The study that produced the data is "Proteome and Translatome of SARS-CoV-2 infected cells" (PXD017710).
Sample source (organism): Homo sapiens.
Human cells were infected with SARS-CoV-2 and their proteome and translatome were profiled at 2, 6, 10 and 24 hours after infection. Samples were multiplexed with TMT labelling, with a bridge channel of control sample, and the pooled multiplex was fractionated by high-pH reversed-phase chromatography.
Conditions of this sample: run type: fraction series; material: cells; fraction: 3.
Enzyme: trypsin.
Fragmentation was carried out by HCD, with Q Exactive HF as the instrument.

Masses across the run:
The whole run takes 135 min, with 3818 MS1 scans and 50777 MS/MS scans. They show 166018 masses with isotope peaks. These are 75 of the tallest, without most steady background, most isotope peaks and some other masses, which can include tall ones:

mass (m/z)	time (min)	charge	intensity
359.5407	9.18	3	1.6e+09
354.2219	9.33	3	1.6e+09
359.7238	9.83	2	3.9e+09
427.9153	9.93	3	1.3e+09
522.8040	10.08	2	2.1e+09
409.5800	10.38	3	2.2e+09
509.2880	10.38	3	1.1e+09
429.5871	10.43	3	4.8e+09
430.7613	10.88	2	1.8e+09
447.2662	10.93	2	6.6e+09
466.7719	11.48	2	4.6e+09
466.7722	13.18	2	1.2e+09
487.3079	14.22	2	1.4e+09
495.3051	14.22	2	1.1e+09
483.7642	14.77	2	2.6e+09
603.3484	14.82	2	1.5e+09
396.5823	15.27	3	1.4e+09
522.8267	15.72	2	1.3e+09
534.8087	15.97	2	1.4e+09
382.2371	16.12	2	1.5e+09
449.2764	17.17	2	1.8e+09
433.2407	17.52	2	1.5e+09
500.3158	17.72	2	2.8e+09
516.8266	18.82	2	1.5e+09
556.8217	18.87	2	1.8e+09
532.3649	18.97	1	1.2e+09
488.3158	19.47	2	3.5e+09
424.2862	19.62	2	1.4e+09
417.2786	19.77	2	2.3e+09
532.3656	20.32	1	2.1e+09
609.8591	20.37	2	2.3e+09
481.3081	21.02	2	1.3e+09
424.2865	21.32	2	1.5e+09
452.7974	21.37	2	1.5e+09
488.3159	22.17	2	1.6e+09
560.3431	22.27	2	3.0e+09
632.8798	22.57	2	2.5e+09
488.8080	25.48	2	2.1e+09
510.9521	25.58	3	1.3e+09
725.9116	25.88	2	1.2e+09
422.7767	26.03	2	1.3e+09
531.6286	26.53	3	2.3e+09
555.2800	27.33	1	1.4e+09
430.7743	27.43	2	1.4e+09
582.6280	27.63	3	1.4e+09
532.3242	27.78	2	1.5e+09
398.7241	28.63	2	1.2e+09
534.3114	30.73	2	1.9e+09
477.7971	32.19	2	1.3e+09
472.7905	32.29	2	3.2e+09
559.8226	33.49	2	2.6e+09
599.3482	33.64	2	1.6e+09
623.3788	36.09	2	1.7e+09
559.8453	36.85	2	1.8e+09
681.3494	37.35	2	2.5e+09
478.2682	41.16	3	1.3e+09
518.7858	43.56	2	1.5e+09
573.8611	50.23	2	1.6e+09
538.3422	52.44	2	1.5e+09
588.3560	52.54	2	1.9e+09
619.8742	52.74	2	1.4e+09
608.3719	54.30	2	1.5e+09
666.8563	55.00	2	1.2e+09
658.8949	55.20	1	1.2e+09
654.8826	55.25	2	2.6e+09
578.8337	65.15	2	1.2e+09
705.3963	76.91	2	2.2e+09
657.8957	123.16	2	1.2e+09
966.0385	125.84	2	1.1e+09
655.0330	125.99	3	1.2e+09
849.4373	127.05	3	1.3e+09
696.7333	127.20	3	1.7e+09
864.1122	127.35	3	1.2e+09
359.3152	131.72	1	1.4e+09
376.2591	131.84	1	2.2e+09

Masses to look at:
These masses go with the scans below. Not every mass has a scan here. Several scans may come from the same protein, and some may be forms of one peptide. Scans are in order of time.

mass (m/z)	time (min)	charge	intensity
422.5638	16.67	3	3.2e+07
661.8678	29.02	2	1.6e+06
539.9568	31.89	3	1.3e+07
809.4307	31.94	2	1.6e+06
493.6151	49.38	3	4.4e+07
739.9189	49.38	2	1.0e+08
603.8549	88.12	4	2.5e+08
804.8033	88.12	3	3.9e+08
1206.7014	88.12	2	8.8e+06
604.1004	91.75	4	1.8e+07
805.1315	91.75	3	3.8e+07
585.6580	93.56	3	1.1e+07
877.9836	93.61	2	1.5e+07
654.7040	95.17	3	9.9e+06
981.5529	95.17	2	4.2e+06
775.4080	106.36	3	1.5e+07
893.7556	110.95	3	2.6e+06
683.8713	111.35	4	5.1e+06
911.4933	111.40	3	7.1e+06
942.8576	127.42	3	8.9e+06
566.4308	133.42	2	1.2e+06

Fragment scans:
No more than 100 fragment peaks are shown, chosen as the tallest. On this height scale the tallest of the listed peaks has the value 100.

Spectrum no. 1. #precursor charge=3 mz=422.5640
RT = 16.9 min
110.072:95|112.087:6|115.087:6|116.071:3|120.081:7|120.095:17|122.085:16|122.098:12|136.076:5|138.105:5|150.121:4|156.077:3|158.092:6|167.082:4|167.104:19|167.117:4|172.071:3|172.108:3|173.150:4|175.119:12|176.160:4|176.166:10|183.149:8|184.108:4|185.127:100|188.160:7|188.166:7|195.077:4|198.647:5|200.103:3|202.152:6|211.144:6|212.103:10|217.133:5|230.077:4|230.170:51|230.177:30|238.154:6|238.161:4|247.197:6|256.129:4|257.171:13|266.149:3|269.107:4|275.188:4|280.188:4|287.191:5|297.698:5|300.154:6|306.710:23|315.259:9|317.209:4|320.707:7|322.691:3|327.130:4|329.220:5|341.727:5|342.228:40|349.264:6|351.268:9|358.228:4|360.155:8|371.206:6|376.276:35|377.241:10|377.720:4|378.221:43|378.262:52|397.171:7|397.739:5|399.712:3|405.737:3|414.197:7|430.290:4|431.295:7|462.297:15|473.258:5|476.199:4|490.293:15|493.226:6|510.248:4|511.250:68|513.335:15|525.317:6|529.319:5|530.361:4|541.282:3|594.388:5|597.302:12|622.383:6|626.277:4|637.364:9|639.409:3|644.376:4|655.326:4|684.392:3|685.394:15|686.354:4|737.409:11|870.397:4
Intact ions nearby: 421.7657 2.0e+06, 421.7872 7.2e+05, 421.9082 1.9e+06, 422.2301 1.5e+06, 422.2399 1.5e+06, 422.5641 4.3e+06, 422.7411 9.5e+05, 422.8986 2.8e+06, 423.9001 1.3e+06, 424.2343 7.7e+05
Potential peptides: unknown

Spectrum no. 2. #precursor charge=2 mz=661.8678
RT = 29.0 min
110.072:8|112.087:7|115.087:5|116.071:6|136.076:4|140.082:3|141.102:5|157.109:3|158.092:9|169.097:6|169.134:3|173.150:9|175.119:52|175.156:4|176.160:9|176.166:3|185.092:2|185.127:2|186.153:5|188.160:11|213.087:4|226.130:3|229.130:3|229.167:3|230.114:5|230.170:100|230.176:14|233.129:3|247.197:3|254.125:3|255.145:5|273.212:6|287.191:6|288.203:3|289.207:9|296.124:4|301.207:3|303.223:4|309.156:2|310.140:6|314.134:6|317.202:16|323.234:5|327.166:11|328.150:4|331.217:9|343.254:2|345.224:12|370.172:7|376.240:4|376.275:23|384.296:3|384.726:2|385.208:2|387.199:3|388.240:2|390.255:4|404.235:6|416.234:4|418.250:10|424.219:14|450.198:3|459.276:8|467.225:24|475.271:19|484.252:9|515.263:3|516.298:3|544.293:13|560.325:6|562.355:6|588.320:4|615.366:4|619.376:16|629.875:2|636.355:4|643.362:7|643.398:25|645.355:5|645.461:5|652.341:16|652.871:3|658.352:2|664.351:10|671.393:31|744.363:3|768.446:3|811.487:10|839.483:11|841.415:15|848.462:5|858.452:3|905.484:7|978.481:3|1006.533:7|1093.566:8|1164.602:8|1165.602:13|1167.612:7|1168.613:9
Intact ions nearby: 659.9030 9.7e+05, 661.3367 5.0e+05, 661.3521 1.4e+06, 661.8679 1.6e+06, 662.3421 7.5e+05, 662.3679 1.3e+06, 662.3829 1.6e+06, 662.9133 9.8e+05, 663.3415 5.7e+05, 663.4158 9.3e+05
Potential peptides:
1) (tmt)-STGPVPAPPDR (near certain)
From: DENN domain-containing protein 1A (DENND1A, Q8TEH3)
Ions assigned: R-17 immonium 112.09 | y1-18 157.11 | y1-17 158.09 | y1 175.12 | whole tag 230.17 | a1 289.21 | int. PPD 310.14 | b1 317.20 | y3-17 370.17 | y3 387.20 | a2 390.26 | b2 418.25 | y4-17 467.23 | b3 475.27 | y4 484.25 | a5 643.40 | y6 652.34 | b5 671.39 | b6 768.45 | a7 811.49 | b7 839.48 | y8 848.46 | y9 905.48 | y10 1006.53

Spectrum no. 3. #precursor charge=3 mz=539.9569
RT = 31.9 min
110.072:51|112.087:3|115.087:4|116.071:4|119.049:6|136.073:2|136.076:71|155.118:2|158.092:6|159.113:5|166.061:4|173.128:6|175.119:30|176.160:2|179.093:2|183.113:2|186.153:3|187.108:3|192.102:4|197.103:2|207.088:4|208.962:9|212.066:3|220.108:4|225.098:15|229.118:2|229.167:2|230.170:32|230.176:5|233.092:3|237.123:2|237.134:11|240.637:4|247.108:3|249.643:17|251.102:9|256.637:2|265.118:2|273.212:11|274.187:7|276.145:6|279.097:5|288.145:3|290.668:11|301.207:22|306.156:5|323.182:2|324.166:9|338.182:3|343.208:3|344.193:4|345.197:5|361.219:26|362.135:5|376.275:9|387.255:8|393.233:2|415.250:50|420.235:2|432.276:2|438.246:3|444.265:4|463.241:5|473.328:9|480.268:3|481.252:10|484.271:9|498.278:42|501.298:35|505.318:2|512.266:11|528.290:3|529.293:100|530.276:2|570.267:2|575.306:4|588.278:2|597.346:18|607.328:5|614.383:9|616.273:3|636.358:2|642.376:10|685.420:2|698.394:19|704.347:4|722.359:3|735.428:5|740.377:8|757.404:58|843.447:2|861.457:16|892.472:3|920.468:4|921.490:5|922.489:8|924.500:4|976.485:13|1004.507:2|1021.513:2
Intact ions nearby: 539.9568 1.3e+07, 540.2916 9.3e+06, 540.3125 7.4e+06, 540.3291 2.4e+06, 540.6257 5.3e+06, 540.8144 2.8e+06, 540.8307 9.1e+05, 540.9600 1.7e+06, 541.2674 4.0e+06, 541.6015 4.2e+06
Potential peptides:
1) (tmt)-ANNIDYTVHSVR (near certain)
From: Tripeptidyl-peptidase 2 (TPP2, P29144)
Ions assigned: H immonium 110.07 | R-17 immonium 112.09 | Y immonium 136.08 | y1-17 158.09 | int. SV-28 159.11 | y1 175.12 | int. SV 187.11 | int. HS-28 197.10 | int. HS-18 207.09 | int. HS 225.10 | int. ID 229.12 | whole tag 230.17 | int. YT-28 237.12 | int. VH 237.13 | y4-18^2 240.64 | int. YT-18 247.11 | y4^2 249.64 | int. DY-28 251.10 | int. YT 265.12 | a1 273.21 | y2 274.19 | int. DY 279.10 | b1 301.21 | int. VHS-18 306.16 | int. VHS 324.17 | int. TVH 338.18 | y3-18 343.21 | y3-17 344.19 | y3 361.22 | a2 387.26 | b2 415.25 | y4-18 480.27 | y4-17 481.25 | y4 498.28 | a3 501.30 | b3-17 512.27 | b3 529.29 | y5 597.35 | a4 614.38 | b4 642.38 | y6 698.39 | b5-17 740.38 | b5 757.40 | y7-18 843.45 | y7 861.46 | a6 892.47 | b6 920.47 | y8 976.49 | b7 1021.51

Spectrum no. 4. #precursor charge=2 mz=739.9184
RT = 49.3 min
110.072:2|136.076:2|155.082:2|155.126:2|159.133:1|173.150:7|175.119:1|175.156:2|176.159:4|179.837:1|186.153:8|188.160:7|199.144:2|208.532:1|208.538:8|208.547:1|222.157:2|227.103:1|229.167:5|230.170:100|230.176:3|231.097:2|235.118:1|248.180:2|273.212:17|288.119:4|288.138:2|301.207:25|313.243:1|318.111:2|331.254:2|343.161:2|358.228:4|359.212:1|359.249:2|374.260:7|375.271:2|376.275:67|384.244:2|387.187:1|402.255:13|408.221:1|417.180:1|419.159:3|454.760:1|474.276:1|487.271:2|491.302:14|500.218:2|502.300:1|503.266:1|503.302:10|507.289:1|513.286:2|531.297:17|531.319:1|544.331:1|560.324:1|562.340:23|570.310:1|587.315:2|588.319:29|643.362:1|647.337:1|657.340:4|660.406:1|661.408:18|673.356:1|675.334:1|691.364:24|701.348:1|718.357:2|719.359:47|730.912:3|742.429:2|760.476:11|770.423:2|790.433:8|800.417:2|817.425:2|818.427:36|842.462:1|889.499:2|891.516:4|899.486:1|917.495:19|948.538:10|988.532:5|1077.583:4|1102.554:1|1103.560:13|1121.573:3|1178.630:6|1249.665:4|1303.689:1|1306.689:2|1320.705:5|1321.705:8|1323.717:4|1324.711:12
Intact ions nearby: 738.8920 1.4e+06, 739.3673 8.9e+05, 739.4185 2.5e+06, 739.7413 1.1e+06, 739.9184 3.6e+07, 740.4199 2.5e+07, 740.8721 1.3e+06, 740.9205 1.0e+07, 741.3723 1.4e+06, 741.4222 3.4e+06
Potential peptides:
1) (tmt)-ATEGMVVADK(tmt) (near certain)
From: Proteasome subunit beta type-7 (PSMB7, Q99436)
Ions assigned: int. VV 199.14 | whole tag 230.17 | int. TE 231.10 | a1 273.21 | int. TEG 288.12 | int. GMV 288.14 | b1 301.21 | int. EGM 318.11 | y1-17 359.25 | a2 374.26 | y1 376.28 | b2-18 384.24 | b2 402.26 | int. EGMV 417.18 | int. TEGM 419.16 | y2-17 474.28 | y2 491.30 | a3 503.30 | b3-18 513.29 | b3 531.30 | y3-18 544.33 | a4 560.32 | y3 562.34 | b4-18 570.31 | b4 588.32 | y4 661.41 | a5 691.36 | b5-18 701.35 | b5 719.36 | parent-18^2 730.91 | y5 760.48 | a6 790.43 | b6-18 800.42 | b6 818.43 | a7 889.50 | y6 891.52 | b7-18 899.49 | b7 917.50 | y7 948.54 | b8 988.53 | y8 1077.58 | b9 1103.56 | y9 1178.63

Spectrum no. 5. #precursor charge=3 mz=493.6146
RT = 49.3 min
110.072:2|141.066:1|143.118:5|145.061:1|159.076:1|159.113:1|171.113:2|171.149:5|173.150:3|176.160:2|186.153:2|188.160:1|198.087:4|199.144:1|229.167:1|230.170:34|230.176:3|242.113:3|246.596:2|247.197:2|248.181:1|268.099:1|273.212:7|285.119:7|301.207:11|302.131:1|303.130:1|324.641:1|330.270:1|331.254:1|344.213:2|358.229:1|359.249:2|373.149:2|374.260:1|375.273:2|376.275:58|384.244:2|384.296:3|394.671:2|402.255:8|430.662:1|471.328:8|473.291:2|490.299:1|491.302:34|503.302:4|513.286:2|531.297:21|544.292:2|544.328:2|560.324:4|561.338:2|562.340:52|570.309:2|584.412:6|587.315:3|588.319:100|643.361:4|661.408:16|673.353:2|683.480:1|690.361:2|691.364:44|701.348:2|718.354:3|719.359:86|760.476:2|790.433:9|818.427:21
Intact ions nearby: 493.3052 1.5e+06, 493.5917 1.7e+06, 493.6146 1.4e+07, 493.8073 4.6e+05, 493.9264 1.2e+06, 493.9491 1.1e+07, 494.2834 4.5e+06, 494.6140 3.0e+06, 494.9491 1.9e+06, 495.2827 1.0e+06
Same neutral mass as scan 4, in a different charge state and at about the same time. Shared peaks include that scan's b4, b5, b6, y1, y2, y3, y4 and y5.
Potential peptides:
1) (tmt)-ATEGMVVADK(tmt) (near certain)
From: Proteasome subunit beta type-7 (PSMB7, Q99436)
Ions assigned: int. VA-28 143.12 | int. VA 171.11 | int. VV-28 171.15 | int. VV 199.14 | whole tag 230.17 | a1 273.21 | b1 301.21 | y1-17 359.25 | a2 374.26 | y1 376.28 | b2-18 384.24 | b2 402.26 | y2-18 473.29 | y2 491.30 | a3 503.30 | b3-18 513.29 | b3 531.30 | y3-18 544.33 | a4 560.32 | y3 562.34 | b4-18 570.31 | b4 588.32 | y4 661.41 | a5 691.36 | b5-18 701.35 | b5 719.36 | y5 760.48 | a6 790.43 | b6 818.43

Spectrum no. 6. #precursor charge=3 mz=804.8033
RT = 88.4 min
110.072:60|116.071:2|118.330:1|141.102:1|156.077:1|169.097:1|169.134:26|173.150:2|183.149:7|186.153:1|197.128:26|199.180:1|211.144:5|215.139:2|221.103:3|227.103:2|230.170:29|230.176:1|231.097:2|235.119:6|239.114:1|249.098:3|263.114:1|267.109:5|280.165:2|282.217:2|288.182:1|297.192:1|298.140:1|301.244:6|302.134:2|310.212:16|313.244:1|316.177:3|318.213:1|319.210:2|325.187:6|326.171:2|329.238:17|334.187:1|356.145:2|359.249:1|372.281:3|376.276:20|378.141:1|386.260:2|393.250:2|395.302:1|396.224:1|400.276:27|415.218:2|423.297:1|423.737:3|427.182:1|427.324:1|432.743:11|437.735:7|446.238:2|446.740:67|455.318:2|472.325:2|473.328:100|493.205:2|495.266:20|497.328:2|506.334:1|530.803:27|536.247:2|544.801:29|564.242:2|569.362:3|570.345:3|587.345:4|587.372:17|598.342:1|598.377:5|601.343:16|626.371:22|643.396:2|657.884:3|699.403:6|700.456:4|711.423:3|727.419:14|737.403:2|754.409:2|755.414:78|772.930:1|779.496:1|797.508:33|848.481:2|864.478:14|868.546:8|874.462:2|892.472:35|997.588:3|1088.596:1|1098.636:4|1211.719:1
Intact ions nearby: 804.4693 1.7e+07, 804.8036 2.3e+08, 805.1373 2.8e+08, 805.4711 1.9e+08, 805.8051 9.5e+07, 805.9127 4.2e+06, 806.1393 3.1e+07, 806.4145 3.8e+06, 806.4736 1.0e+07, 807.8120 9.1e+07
Potential peptides:
1) (tmt)-VAPEEHPVLLTEAPLNPK(tmt) (near certain)
From: Actin, cytoplasmic 2 (ACTG1, P63261) (or a close relative)
Ions assigned: H immonium 110.07 | int. AP-28 141.10 | int. AP 169.10 | int. PV-28 169.13 | int. PL-28 183.15 | int. PV 197.13 | int. PL 211.14 | int. LT 215.14 | int. PE 227.10 | whole tag 230.17 | int. TE 231.10 | int. HP 235.12 | int. EH-28 239.11 | int. EH-18 249.10 | int. EH 267.11 | int. APE 298.14 | a1 301.24 | int. TEA 302.13 | int. PVL 310.21 | int. PLN 325.19 | b1 329.24 | int. HPV 334.19 | int. PEE 356.15 | y1-17 359.25 | a2 372.28 | y1 376.28 | int. APLN 396.22 | b2 400.28 | int. LTEA 415.22 | int. PVLL 423.30 | int. APEE 427.18 | b6-18^2 437.74 | b6^2 446.74 | y2-18 455.32 | y2 473.33 | int. PEEH 493.21 | b7^2 495.27 | b3 497.33 | b8^2 544.80 | y3-18 569.36 | y3-17 570.35 | y3 587.37 | a4 598.38 | b9^2 601.34 | b4 626.37 | b10^2 657.88 | b11-18^2 699.40 | y4 700.46 | a5 727.42 | b5-18 737.40 | b5 755.41 | b12^2 772.93 | y5 797.51 | a6 864.48 | y6 868.55 | b6-18 874.46 | b6 892.47 | y7 997.59 | b8 1088.60 | y8 1098.64 | y9 1211.72

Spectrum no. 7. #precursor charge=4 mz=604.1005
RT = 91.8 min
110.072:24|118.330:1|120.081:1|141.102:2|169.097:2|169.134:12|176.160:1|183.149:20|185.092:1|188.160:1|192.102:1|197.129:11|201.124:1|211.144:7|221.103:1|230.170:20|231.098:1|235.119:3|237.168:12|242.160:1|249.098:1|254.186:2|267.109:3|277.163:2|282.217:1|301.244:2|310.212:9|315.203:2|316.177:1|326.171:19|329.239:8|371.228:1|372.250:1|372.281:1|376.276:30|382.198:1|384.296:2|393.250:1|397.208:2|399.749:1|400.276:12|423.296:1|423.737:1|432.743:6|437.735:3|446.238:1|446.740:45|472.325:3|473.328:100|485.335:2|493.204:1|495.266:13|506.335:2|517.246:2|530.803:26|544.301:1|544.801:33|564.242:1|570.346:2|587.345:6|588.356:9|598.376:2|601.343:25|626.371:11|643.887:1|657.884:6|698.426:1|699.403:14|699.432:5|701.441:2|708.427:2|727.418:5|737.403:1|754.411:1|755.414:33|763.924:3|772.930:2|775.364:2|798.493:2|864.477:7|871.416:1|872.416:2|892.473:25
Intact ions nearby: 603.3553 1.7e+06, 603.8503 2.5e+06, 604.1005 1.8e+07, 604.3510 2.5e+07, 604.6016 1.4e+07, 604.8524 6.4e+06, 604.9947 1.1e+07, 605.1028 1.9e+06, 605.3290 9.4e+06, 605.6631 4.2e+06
Against scan 6, this peptide measures about 0.98 Da heavier. The peaks in common include scan 6's b6^2, b7^2, b8^2, b9^2, b10^2, b12^2, y1 and y2. Shifted by that mass: that scan's y3 to 588.36, y4 to 701.44, y5 to 798.49.
Potential peptides:
1) (tmt)-VAPEEHPVLLTEAPLN(deam)PK(tmt) (near certain)
From: Actin, cytoplasmic 2 (ACTG1, P63261) (or a close relative)
Ions assigned: H immonium 110.07 | int. AP-28 141.10 | int. AP 169.10 | int. PV-28 169.13 | int. PL-28 183.15 | int. PV 197.13 | int. PL 211.14 | whole tag 230.17 | int. TE 231.10 | int. HP 235.12 | y2^2 237.17 | int. EH-18 249.10 | int. EH 267.11 | a1 301.24 | int. PVL 310.21 | int. PLN(deam) 326.17 | b1 329.24 | a2 372.28 | y1 376.28 | int. APLN(deam) 397.21 | y5^2 399.75 | b2 400.28 | int. PVLL 423.30 | b6-18^2 437.74 | b6^2 446.74 | y2 473.33 | int. PEEH 493.20 | b7^2 495.27 | b8^2 544.80 | y3-18 570.35 | y3 588.36 | a4 598.38 | b9^2 601.34 | b4 626.37 | b10^2 657.88 | b11-18^2 699.40 | y4 701.44 | a5 727.42 | b5-18 737.40 | b5 755.41 | b12-18^2 763.92 | b12^2 772.93 | y5 798.49 | a6 864.48 | b6 892.47

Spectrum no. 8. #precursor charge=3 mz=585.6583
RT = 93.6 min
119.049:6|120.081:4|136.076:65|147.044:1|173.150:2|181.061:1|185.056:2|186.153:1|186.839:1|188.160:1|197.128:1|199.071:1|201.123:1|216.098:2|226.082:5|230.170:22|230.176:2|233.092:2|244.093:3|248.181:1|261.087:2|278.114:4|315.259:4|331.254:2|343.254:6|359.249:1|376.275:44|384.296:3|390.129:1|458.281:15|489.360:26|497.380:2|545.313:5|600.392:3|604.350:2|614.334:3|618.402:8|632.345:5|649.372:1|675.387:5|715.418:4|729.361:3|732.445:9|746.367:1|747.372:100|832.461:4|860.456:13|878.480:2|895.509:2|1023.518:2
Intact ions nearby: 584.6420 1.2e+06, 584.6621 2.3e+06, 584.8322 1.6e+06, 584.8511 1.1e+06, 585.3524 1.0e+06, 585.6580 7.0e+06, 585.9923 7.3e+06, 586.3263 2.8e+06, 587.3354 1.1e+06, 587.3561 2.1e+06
Potential peptides:
1) (tmt)-LDSSDIYNELK(tmt) (near certain)
From: Tripeptidyl-peptidase 2 (TPP2, P29144)
Ions assigned: Y immonium 136.08 | int. NE-28 216.10 | int. NE-18 226.08 | whole tag 230.17 | int. NE 244.09 | int. YN 278.11 | a1 315.26 | b1 343.25 | y1-17 359.25 | y1 376.28 | b2 458.28 | y2 489.36 | b3 545.31 | y3-18 600.39 | a4 604.35 | b4-18 614.33 | y3 618.40 | b4 632.35 | y4-17 715.42 | b5-18 729.36 | y4 732.45 | b5 747.37 | a6 832.46 | b6 860.46 | y5-17 878.48 | y5 895.51 | b7 1023.52

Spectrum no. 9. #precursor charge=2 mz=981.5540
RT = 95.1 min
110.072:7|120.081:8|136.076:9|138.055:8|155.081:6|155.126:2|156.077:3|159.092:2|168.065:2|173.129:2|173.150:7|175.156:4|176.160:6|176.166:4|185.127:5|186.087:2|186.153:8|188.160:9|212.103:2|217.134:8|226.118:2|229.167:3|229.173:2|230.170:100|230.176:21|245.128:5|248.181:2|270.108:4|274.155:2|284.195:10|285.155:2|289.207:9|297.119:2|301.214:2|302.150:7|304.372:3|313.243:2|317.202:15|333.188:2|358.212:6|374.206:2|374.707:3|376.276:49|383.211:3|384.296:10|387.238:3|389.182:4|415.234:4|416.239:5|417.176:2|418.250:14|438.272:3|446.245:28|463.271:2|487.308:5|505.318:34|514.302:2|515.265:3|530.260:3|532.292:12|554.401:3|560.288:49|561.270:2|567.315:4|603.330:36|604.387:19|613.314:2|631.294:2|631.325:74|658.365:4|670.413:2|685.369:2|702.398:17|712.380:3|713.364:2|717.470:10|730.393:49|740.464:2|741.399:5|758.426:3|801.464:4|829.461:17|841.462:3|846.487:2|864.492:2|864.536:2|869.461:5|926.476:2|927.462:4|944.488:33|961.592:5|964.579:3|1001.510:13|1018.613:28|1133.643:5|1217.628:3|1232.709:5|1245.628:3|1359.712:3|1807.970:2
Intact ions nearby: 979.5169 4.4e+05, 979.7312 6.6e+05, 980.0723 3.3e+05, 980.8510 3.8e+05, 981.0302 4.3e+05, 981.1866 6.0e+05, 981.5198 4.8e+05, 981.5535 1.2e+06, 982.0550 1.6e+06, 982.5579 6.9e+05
Potential peptides:
1) (tmt)-SENAVVDGPFLVEK(tmt) (near certain)
From: NHL repeat-containing protein 2 (NHLRC2, Q8NBF2)
Ions assigned: F immonium 120.08 | int. GP 155.08 | int. NA 186.09 | int. PF-28 217.13 | whole tag 230.17 | int. PF 245.13 | int. DGP 270.11 | int. NAV 285.16 | a1 289.21 | int. GPF 302.15 | b1 317.20 | int. PFL 358.21 | y1 376.28 | int. GPFL 415.23 | int. DGPF 417.18 | a2 418.25 | b2 446.25 | y2-18 487.31 | y2 505.32 | a3 532.29 | b3 560.29 | a4 603.33 | y3 604.39 | b4-18 613.31 | b4 631.33 | a5 702.40 | b5-18 712.38 | b5-17 713.36 | y4 717.47 | b5 730.39 | a6 801.46 | b6 829.46 | y5 864.54 | b7-18 926.48 | b7-17 927.46 | b7 944.49 | y6 961.59 | b8 1001.51 | y7 1018.61 | y8 1133.64 | a10 1217.63 | y9 1232.71 | b10 1245.63

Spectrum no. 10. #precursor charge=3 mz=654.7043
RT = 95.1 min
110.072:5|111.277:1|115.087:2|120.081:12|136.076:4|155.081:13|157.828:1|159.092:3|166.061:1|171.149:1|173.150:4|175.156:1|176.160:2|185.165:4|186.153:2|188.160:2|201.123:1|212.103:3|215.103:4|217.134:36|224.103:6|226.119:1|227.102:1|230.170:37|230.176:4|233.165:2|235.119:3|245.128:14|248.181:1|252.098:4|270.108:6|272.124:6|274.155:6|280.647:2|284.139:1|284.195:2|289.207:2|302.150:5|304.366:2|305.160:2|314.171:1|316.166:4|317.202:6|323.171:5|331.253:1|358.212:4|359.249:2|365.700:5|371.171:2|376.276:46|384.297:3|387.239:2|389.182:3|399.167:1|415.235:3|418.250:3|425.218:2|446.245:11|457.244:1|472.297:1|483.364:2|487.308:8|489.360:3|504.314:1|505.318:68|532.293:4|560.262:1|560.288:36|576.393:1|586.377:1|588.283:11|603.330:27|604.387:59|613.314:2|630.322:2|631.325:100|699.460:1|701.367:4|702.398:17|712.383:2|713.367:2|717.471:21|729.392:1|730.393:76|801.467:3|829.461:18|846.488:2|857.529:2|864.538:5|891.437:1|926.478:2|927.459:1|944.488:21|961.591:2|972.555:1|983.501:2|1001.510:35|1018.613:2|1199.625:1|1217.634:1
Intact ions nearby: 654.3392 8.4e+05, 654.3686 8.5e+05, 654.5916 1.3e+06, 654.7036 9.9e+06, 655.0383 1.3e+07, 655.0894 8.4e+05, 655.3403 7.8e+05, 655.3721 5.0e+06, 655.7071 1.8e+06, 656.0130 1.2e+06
Same neutral mass as scan 9, at another charge and at about the same time. The peaks in common include that scan's b8, y1, y2, y3, y4, y5, y6 and y7.
Potential peptides:
1) (tmt)-SENAVVDGPFLVEK(tmt) (near certain)
From: NHL repeat-containing protein 2 (NHLRC2, Q8NBF2)
Ions assigned: F immonium 120.08 | int. GP 155.08 | int. VD 215.10 | int. PF-28 217.13 | whole tag 230.17 | int. PF 245.13 | int. DGP 270.11 | int. VDG 272.12 | a1 289.21 | int. GPF 302.15 | int. VVD 314.17 | b1 317.20 | int. PFL 358.21 | y1-17 359.25 | y1 376.28 | int. GPFL 415.24 | a2 418.25 | b2 446.25 | y6-18^2 472.30 | y2-18 487.31 | y2 505.32 | a3 532.29 | b3 560.29 | y3-18 586.38 | a4 603.33 | y3 604.39 | b4-18 613.31 | b4 631.33 | y4-18 699.46 | a5 702.40 | b5-18 712.38 | b5-17 713.37 | y4 717.47 | b5 730.39 | a6 801.47 | b6 829.46 | y5 864.54 | b7-18 926.48 | b7-17 927.46 | b7 944.49 | y6 961.59 | b8-18 983.50 | b8 1001.51 | y7 1018.61

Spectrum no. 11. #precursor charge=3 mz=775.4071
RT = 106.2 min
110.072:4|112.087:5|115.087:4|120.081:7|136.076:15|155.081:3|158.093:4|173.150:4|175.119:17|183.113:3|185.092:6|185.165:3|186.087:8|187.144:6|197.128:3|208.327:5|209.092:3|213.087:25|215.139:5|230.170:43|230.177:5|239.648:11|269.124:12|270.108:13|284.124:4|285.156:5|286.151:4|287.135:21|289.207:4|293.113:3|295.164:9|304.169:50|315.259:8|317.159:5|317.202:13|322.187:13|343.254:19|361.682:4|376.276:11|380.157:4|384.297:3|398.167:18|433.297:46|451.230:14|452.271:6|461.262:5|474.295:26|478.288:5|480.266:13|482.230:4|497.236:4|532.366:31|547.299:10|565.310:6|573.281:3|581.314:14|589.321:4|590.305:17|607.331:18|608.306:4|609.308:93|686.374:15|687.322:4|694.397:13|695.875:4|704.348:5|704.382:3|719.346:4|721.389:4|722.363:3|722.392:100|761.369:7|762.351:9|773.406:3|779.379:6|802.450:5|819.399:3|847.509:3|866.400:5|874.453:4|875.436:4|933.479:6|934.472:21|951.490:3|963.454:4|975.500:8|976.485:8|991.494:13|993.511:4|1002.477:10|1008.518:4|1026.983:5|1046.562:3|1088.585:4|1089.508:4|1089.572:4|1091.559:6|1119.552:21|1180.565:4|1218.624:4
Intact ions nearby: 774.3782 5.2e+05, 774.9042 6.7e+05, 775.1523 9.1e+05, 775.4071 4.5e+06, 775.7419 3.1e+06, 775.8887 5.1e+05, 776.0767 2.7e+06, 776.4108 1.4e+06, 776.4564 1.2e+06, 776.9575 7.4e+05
Potential peptides:
1) (tmt)-SYELPDGQVITIGN(deam)ERFR (near certain)
From: Actin, cytoplasmic 2 (ACTG1, P63261) (or a close relative)
Ions assigned: R-17 immonium 112.09 | F immonium 120.08 | Y immonium 136.08 | y1-17 158.09 | y1 175.12 | int. PD-28 185.09 | int. GQ 186.09 | int. IT-28 187.14 | int. IT-18 197.13 | int. PD 213.09 | int. IT 215.14 | whole tag 230.17 | y3^2 239.65 | int. PDG 270.11 | int. GQV 285.16 | int. ER 286.15 | a1 289.21 | int. YE 293.11 | y4-18^2 295.16 | y4^2 304.17 | b1 317.20 | y2 322.19 | y5^2 361.68 | int. PDGQ 398.17 | a2 452.27 | y3-17 461.26 | y3 478.29 | b2 480.27 | int. PDGQV 497.24 | a3 581.31 | y4-18 589.32 | y4-17 590.31 | y4 607.33 | b3 609.31 | a4 694.40 | y12^2 695.88 | y5-18 704.35 | b4-18 704.38 | y5 722.36 | b4 722.39 | y6-18 761.37 | y6-17 762.35 | y6 779.38 | y7-18 874.45 | y7-17 875.44 | b6 934.47 | y8-18 975.50 | y8-17 976.49 | b7 991.49 | y8 993.51 | y9-18 1088.59 | y9-17 1089.57 | a8 1091.56 | b8 1119.55 | b9 1218.62

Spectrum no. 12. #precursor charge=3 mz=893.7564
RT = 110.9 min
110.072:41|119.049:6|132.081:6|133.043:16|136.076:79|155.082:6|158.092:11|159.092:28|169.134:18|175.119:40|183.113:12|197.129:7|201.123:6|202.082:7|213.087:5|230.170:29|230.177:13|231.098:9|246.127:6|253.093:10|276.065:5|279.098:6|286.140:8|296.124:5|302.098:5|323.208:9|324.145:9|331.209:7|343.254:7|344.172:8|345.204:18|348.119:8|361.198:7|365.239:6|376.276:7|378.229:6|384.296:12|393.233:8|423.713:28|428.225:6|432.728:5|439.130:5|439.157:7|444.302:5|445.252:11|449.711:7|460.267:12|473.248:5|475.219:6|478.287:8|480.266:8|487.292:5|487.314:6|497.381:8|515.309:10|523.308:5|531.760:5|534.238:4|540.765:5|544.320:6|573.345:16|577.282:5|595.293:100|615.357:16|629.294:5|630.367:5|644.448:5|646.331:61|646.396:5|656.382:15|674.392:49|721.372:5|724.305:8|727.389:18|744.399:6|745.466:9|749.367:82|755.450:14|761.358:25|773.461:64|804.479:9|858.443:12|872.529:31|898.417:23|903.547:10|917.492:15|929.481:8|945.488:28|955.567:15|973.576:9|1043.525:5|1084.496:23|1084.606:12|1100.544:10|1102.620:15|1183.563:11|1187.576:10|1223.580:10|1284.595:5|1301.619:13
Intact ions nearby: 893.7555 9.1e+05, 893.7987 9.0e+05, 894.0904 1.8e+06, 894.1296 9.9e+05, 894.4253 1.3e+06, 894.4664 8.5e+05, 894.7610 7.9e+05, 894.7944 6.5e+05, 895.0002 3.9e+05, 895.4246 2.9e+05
Potential peptides:
1) (tmt)-YSDPGPVYDC(cam)LVWHDGEVWR (near certain)
From: Tripeptidyl-peptidase 2 (TPP2, P29144)
Ions assigned: H immonium 110.07 | C(cam) immonium 133.04 | Y immonium 136.08 | int. PG 155.08 | y1-17 158.09 | W immonium 159.09 | int. PV-28 169.13 | y1 175.12 | int. PV 197.13 | int. DP 213.09 | whole tag 230.17 | int. HD 253.09 | int. DC(cam) 276.07 | int. YD 279.10 | int. GEV 286.14 | int. DGE 302.10 | int. WH 324.15 | y2-17 344.17 | y2 361.20 | a1 365.24 | b1 393.23 | int. YDC(cam) 439.13 | int. HDGE 439.16 | y7^2 449.71 | y3 460.27 | int. PVYD 475.22 | b2 480.27 | y8-17^2 534.24 | b3-18 577.28 | b3 595.29 | int. PGPVYD 629.29 | y5 646.33 | a5 721.37 | b5 749.37 | y6 761.36 | y7 898.42 | a7 917.49 | b7 945.49 | y8 1084.50 | y9 1183.56 | b9 1223.58

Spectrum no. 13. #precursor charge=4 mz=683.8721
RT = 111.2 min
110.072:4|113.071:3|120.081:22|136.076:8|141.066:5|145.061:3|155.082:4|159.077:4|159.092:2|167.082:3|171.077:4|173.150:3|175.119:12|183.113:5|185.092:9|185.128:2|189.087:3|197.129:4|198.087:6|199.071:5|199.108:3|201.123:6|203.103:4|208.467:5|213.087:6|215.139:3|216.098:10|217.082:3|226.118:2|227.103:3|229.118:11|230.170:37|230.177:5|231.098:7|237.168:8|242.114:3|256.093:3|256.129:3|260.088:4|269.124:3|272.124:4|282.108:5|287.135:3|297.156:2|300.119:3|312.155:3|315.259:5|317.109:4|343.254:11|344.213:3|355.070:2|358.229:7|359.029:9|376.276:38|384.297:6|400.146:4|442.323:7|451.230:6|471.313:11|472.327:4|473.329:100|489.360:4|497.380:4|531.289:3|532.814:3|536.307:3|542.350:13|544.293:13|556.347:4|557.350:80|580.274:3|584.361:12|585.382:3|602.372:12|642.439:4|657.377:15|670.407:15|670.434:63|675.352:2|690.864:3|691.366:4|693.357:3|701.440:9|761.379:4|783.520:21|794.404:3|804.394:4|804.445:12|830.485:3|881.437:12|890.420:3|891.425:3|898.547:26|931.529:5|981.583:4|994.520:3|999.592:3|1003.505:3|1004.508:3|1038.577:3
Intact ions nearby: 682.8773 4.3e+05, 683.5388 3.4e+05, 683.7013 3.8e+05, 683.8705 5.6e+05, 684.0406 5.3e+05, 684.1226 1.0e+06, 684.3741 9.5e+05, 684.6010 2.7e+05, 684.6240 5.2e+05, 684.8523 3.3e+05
Potential peptides:
1) (tmt)-IVDIIDTTGSGDVNTATEVEPK(tmt) (near certain)
From: Tripeptidyl-peptidase 2 (TPP2, P29144)
Ions assigned: int. TG-18 141.07 | int. GS 145.06 | int. TG 159.08 | int. TT-18 185.09 | int. DT-28 189.09 | int. NT-18 198.09 | int. DT-18 199.07 | int. EP-28 199.11 | int. DI-28 201.12 | int. TT 203.10 | int. TE-18 213.09 | int. NT 216.10 | int. DT 217.08 | int. EP 227.10 | int. DI 229.12 | whole tag 230.17 | int. TE 231.10 | y2^2 237.17 | int. SGD 260.09 | int. NTA-18 269.12 | int. GDV 272.12 | int. NTA 287.14 | a1 315.26 | int. GSGD 317.11 | b1 343.25 | y1 376.28 | b2 442.32 | y2 473.33 | b3 557.35 | y3-18 584.36 | y3 602.37 | a4 642.44 | b4 670.43 | y4 701.44 | b5 783.52 | y5 830.49 | b6 898.55 | y6 931.53 | b7-18 981.58 | b7 999.59

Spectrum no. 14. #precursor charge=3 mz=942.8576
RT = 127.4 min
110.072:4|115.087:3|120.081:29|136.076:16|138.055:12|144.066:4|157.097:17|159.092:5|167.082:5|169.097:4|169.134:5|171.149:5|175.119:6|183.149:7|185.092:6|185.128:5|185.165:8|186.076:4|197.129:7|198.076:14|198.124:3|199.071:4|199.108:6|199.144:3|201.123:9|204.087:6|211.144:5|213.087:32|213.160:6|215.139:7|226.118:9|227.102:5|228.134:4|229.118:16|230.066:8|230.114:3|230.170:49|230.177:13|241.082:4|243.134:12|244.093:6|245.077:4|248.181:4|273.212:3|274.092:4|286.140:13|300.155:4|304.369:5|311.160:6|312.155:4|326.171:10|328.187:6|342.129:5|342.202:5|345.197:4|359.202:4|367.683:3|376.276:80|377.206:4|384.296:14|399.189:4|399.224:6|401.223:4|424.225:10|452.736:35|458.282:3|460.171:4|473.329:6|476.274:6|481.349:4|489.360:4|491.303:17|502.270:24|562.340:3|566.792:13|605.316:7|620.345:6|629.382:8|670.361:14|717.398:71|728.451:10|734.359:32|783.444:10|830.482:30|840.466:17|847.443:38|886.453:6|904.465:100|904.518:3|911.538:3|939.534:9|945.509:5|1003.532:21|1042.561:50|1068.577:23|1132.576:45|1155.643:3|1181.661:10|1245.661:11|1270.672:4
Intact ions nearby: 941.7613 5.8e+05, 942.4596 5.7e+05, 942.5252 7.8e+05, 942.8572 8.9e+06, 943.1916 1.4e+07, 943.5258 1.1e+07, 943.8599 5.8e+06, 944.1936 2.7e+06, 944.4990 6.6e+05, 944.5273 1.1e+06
Potential peptides:
1) (tmt)-M(ox)VEEIGVELVVLDLPDLPEDK(tmt) (near certain)
From: Hypoxia up-regulated protein 1 (HYOU1, Q9Y4L1)
Ions assigned: int. GV 157.10 | int. VV-28 171.15 | int. LP-28 183.15 | int. PD-28 185.09 | int. LV-28 185.17 | int. PE-28 199.11 | int. VV 199.14 | int. VE-28 201.12 | int. LP 211.14 | int. PD 213.09 | int. LV 213.16 | int. EI-28 215.14 | int. PE 227.10 | int. VE 229.12 | whole tag 230.17 | int. EI 243.13 | int. ED 245.08 | int. GVE 286.14 | int. EIG 300.16 | int. DLP 326.17 | int. VLD 328.19 | int. PED 342.13 | int. VEL 342.20 | y4^2 359.20 | y1 376.28 | b1 377.21 | int. EIGV 399.22 | b2 476.27 | y2 491.30 | b3 605.32 | y3 620.35 | b4-64 670.36 | y4 717.40 | b4 734.36 | b5-64 783.44 | y5 830.48 | b6-64 840.47 | b5 847.44 | b6-18 886.45 | b6 904.47 | b7-64 939.53 | y6 945.51 | b7 1003.53 | y7 1042.56 | b8-64 1068.58 | b8 1132.58 | y8 1155.64 | b9-64 1181.66 | b9 1245.66 | y9 1270.67

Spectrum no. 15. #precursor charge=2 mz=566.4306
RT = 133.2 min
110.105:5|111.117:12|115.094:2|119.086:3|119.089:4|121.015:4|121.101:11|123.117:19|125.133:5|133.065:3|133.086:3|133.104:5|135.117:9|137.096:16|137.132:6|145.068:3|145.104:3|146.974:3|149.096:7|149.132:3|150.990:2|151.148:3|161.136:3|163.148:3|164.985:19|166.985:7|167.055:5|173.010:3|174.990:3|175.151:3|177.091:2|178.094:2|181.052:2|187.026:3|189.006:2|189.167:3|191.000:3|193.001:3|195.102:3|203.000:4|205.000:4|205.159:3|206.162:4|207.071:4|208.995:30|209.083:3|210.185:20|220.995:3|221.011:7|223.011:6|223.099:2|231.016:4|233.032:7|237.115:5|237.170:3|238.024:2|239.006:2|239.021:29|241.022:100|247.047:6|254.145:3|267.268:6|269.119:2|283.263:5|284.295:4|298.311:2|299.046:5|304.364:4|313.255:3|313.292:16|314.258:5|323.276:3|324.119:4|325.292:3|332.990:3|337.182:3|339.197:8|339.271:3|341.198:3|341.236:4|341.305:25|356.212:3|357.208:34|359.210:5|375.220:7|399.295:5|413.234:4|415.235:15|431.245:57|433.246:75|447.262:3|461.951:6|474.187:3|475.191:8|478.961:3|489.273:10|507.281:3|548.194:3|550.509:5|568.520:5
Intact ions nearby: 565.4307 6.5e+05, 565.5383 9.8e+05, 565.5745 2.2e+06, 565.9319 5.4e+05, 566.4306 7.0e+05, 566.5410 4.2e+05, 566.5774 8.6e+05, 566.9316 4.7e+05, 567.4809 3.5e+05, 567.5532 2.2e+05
Potential peptides: unknown

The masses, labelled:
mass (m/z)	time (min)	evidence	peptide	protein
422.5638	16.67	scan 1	no label	-
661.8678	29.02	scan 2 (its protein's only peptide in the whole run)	(tmt)-STGPVPAPPDR	DENND1A (rests on one peptide)
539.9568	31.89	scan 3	(tmt)-ANNIDYTVHSVR	TPP2
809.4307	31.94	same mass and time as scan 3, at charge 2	(tmt)-ANNIDYTVHSVR	TPP2
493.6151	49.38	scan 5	(tmt)-ATEGMVVADK(tmt)	PSMB7
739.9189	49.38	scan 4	(tmt)-ATEGMVVADK(tmt)	PSMB7
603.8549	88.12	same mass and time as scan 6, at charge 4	(tmt)-VAPEEHPVLLTEAPLNPK(tmt)	ACTG1 (or a close relative)
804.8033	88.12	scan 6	(tmt)-VAPEEHPVLLTEAPLNPK(tmt)	ACTG1 (or a close relative)
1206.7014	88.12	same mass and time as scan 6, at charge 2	(tmt)-VAPEEHPVLLTEAPLNPK(tmt)	ACTG1 (or a close relative)
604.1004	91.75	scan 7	(tmt)-VAPEEHPVLLTEAPLN(deam)PK(tmt)	ACTG1 (or a close relative)
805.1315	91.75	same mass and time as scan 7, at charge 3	(tmt)-VAPEEHPVLLTEAPLN(deam)PK(tmt)	ACTG1 (or a close relative)
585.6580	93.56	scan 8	(tmt)-LDSSDIYNELK(tmt)	TPP2
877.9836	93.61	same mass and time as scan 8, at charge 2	(tmt)-LDSSDIYNELK(tmt)	TPP2
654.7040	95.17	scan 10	(tmt)-SENAVVDGPFLVEK(tmt)	NHLRC2
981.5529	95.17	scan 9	(tmt)-SENAVVDGPFLVEK(tmt)	NHLRC2
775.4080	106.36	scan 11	(tmt)-SYELPDGQVITIGN(deam)ERFR	ACTG1 (or a close relative)
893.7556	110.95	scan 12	(tmt)-YSDPGPVYDC(cam)LVWHDGEVWR	TPP2
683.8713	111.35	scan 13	(tmt)-IVDIIDTTGSGDVNTATEVEPK(tmt)	TPP2
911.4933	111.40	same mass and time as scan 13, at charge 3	(tmt)-IVDIIDTTGSGDVNTATEVEPK(tmt)	TPP2
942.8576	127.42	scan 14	(tmt)-M(ox)VEEIGVELVVLDLPDLPEDK(tmt)	HYOU1
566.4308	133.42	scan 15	no label	-

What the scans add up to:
- Scans 3, 8, 12 and 13: 4 peptides of Tripeptidyl-peptidase 2 (TPP2, P29144). These scans cover residues 64-85, 188-207, 468-479 and 1036-1046 of its 1249 residues.
- Scans 6, 7 and 11: 2 peptides of Actin, cytoplasmic 2 (ACTG1, P63261). These scans cover residues 96-113 and 239-256 of its 375 residues. Each could also come from a close relative.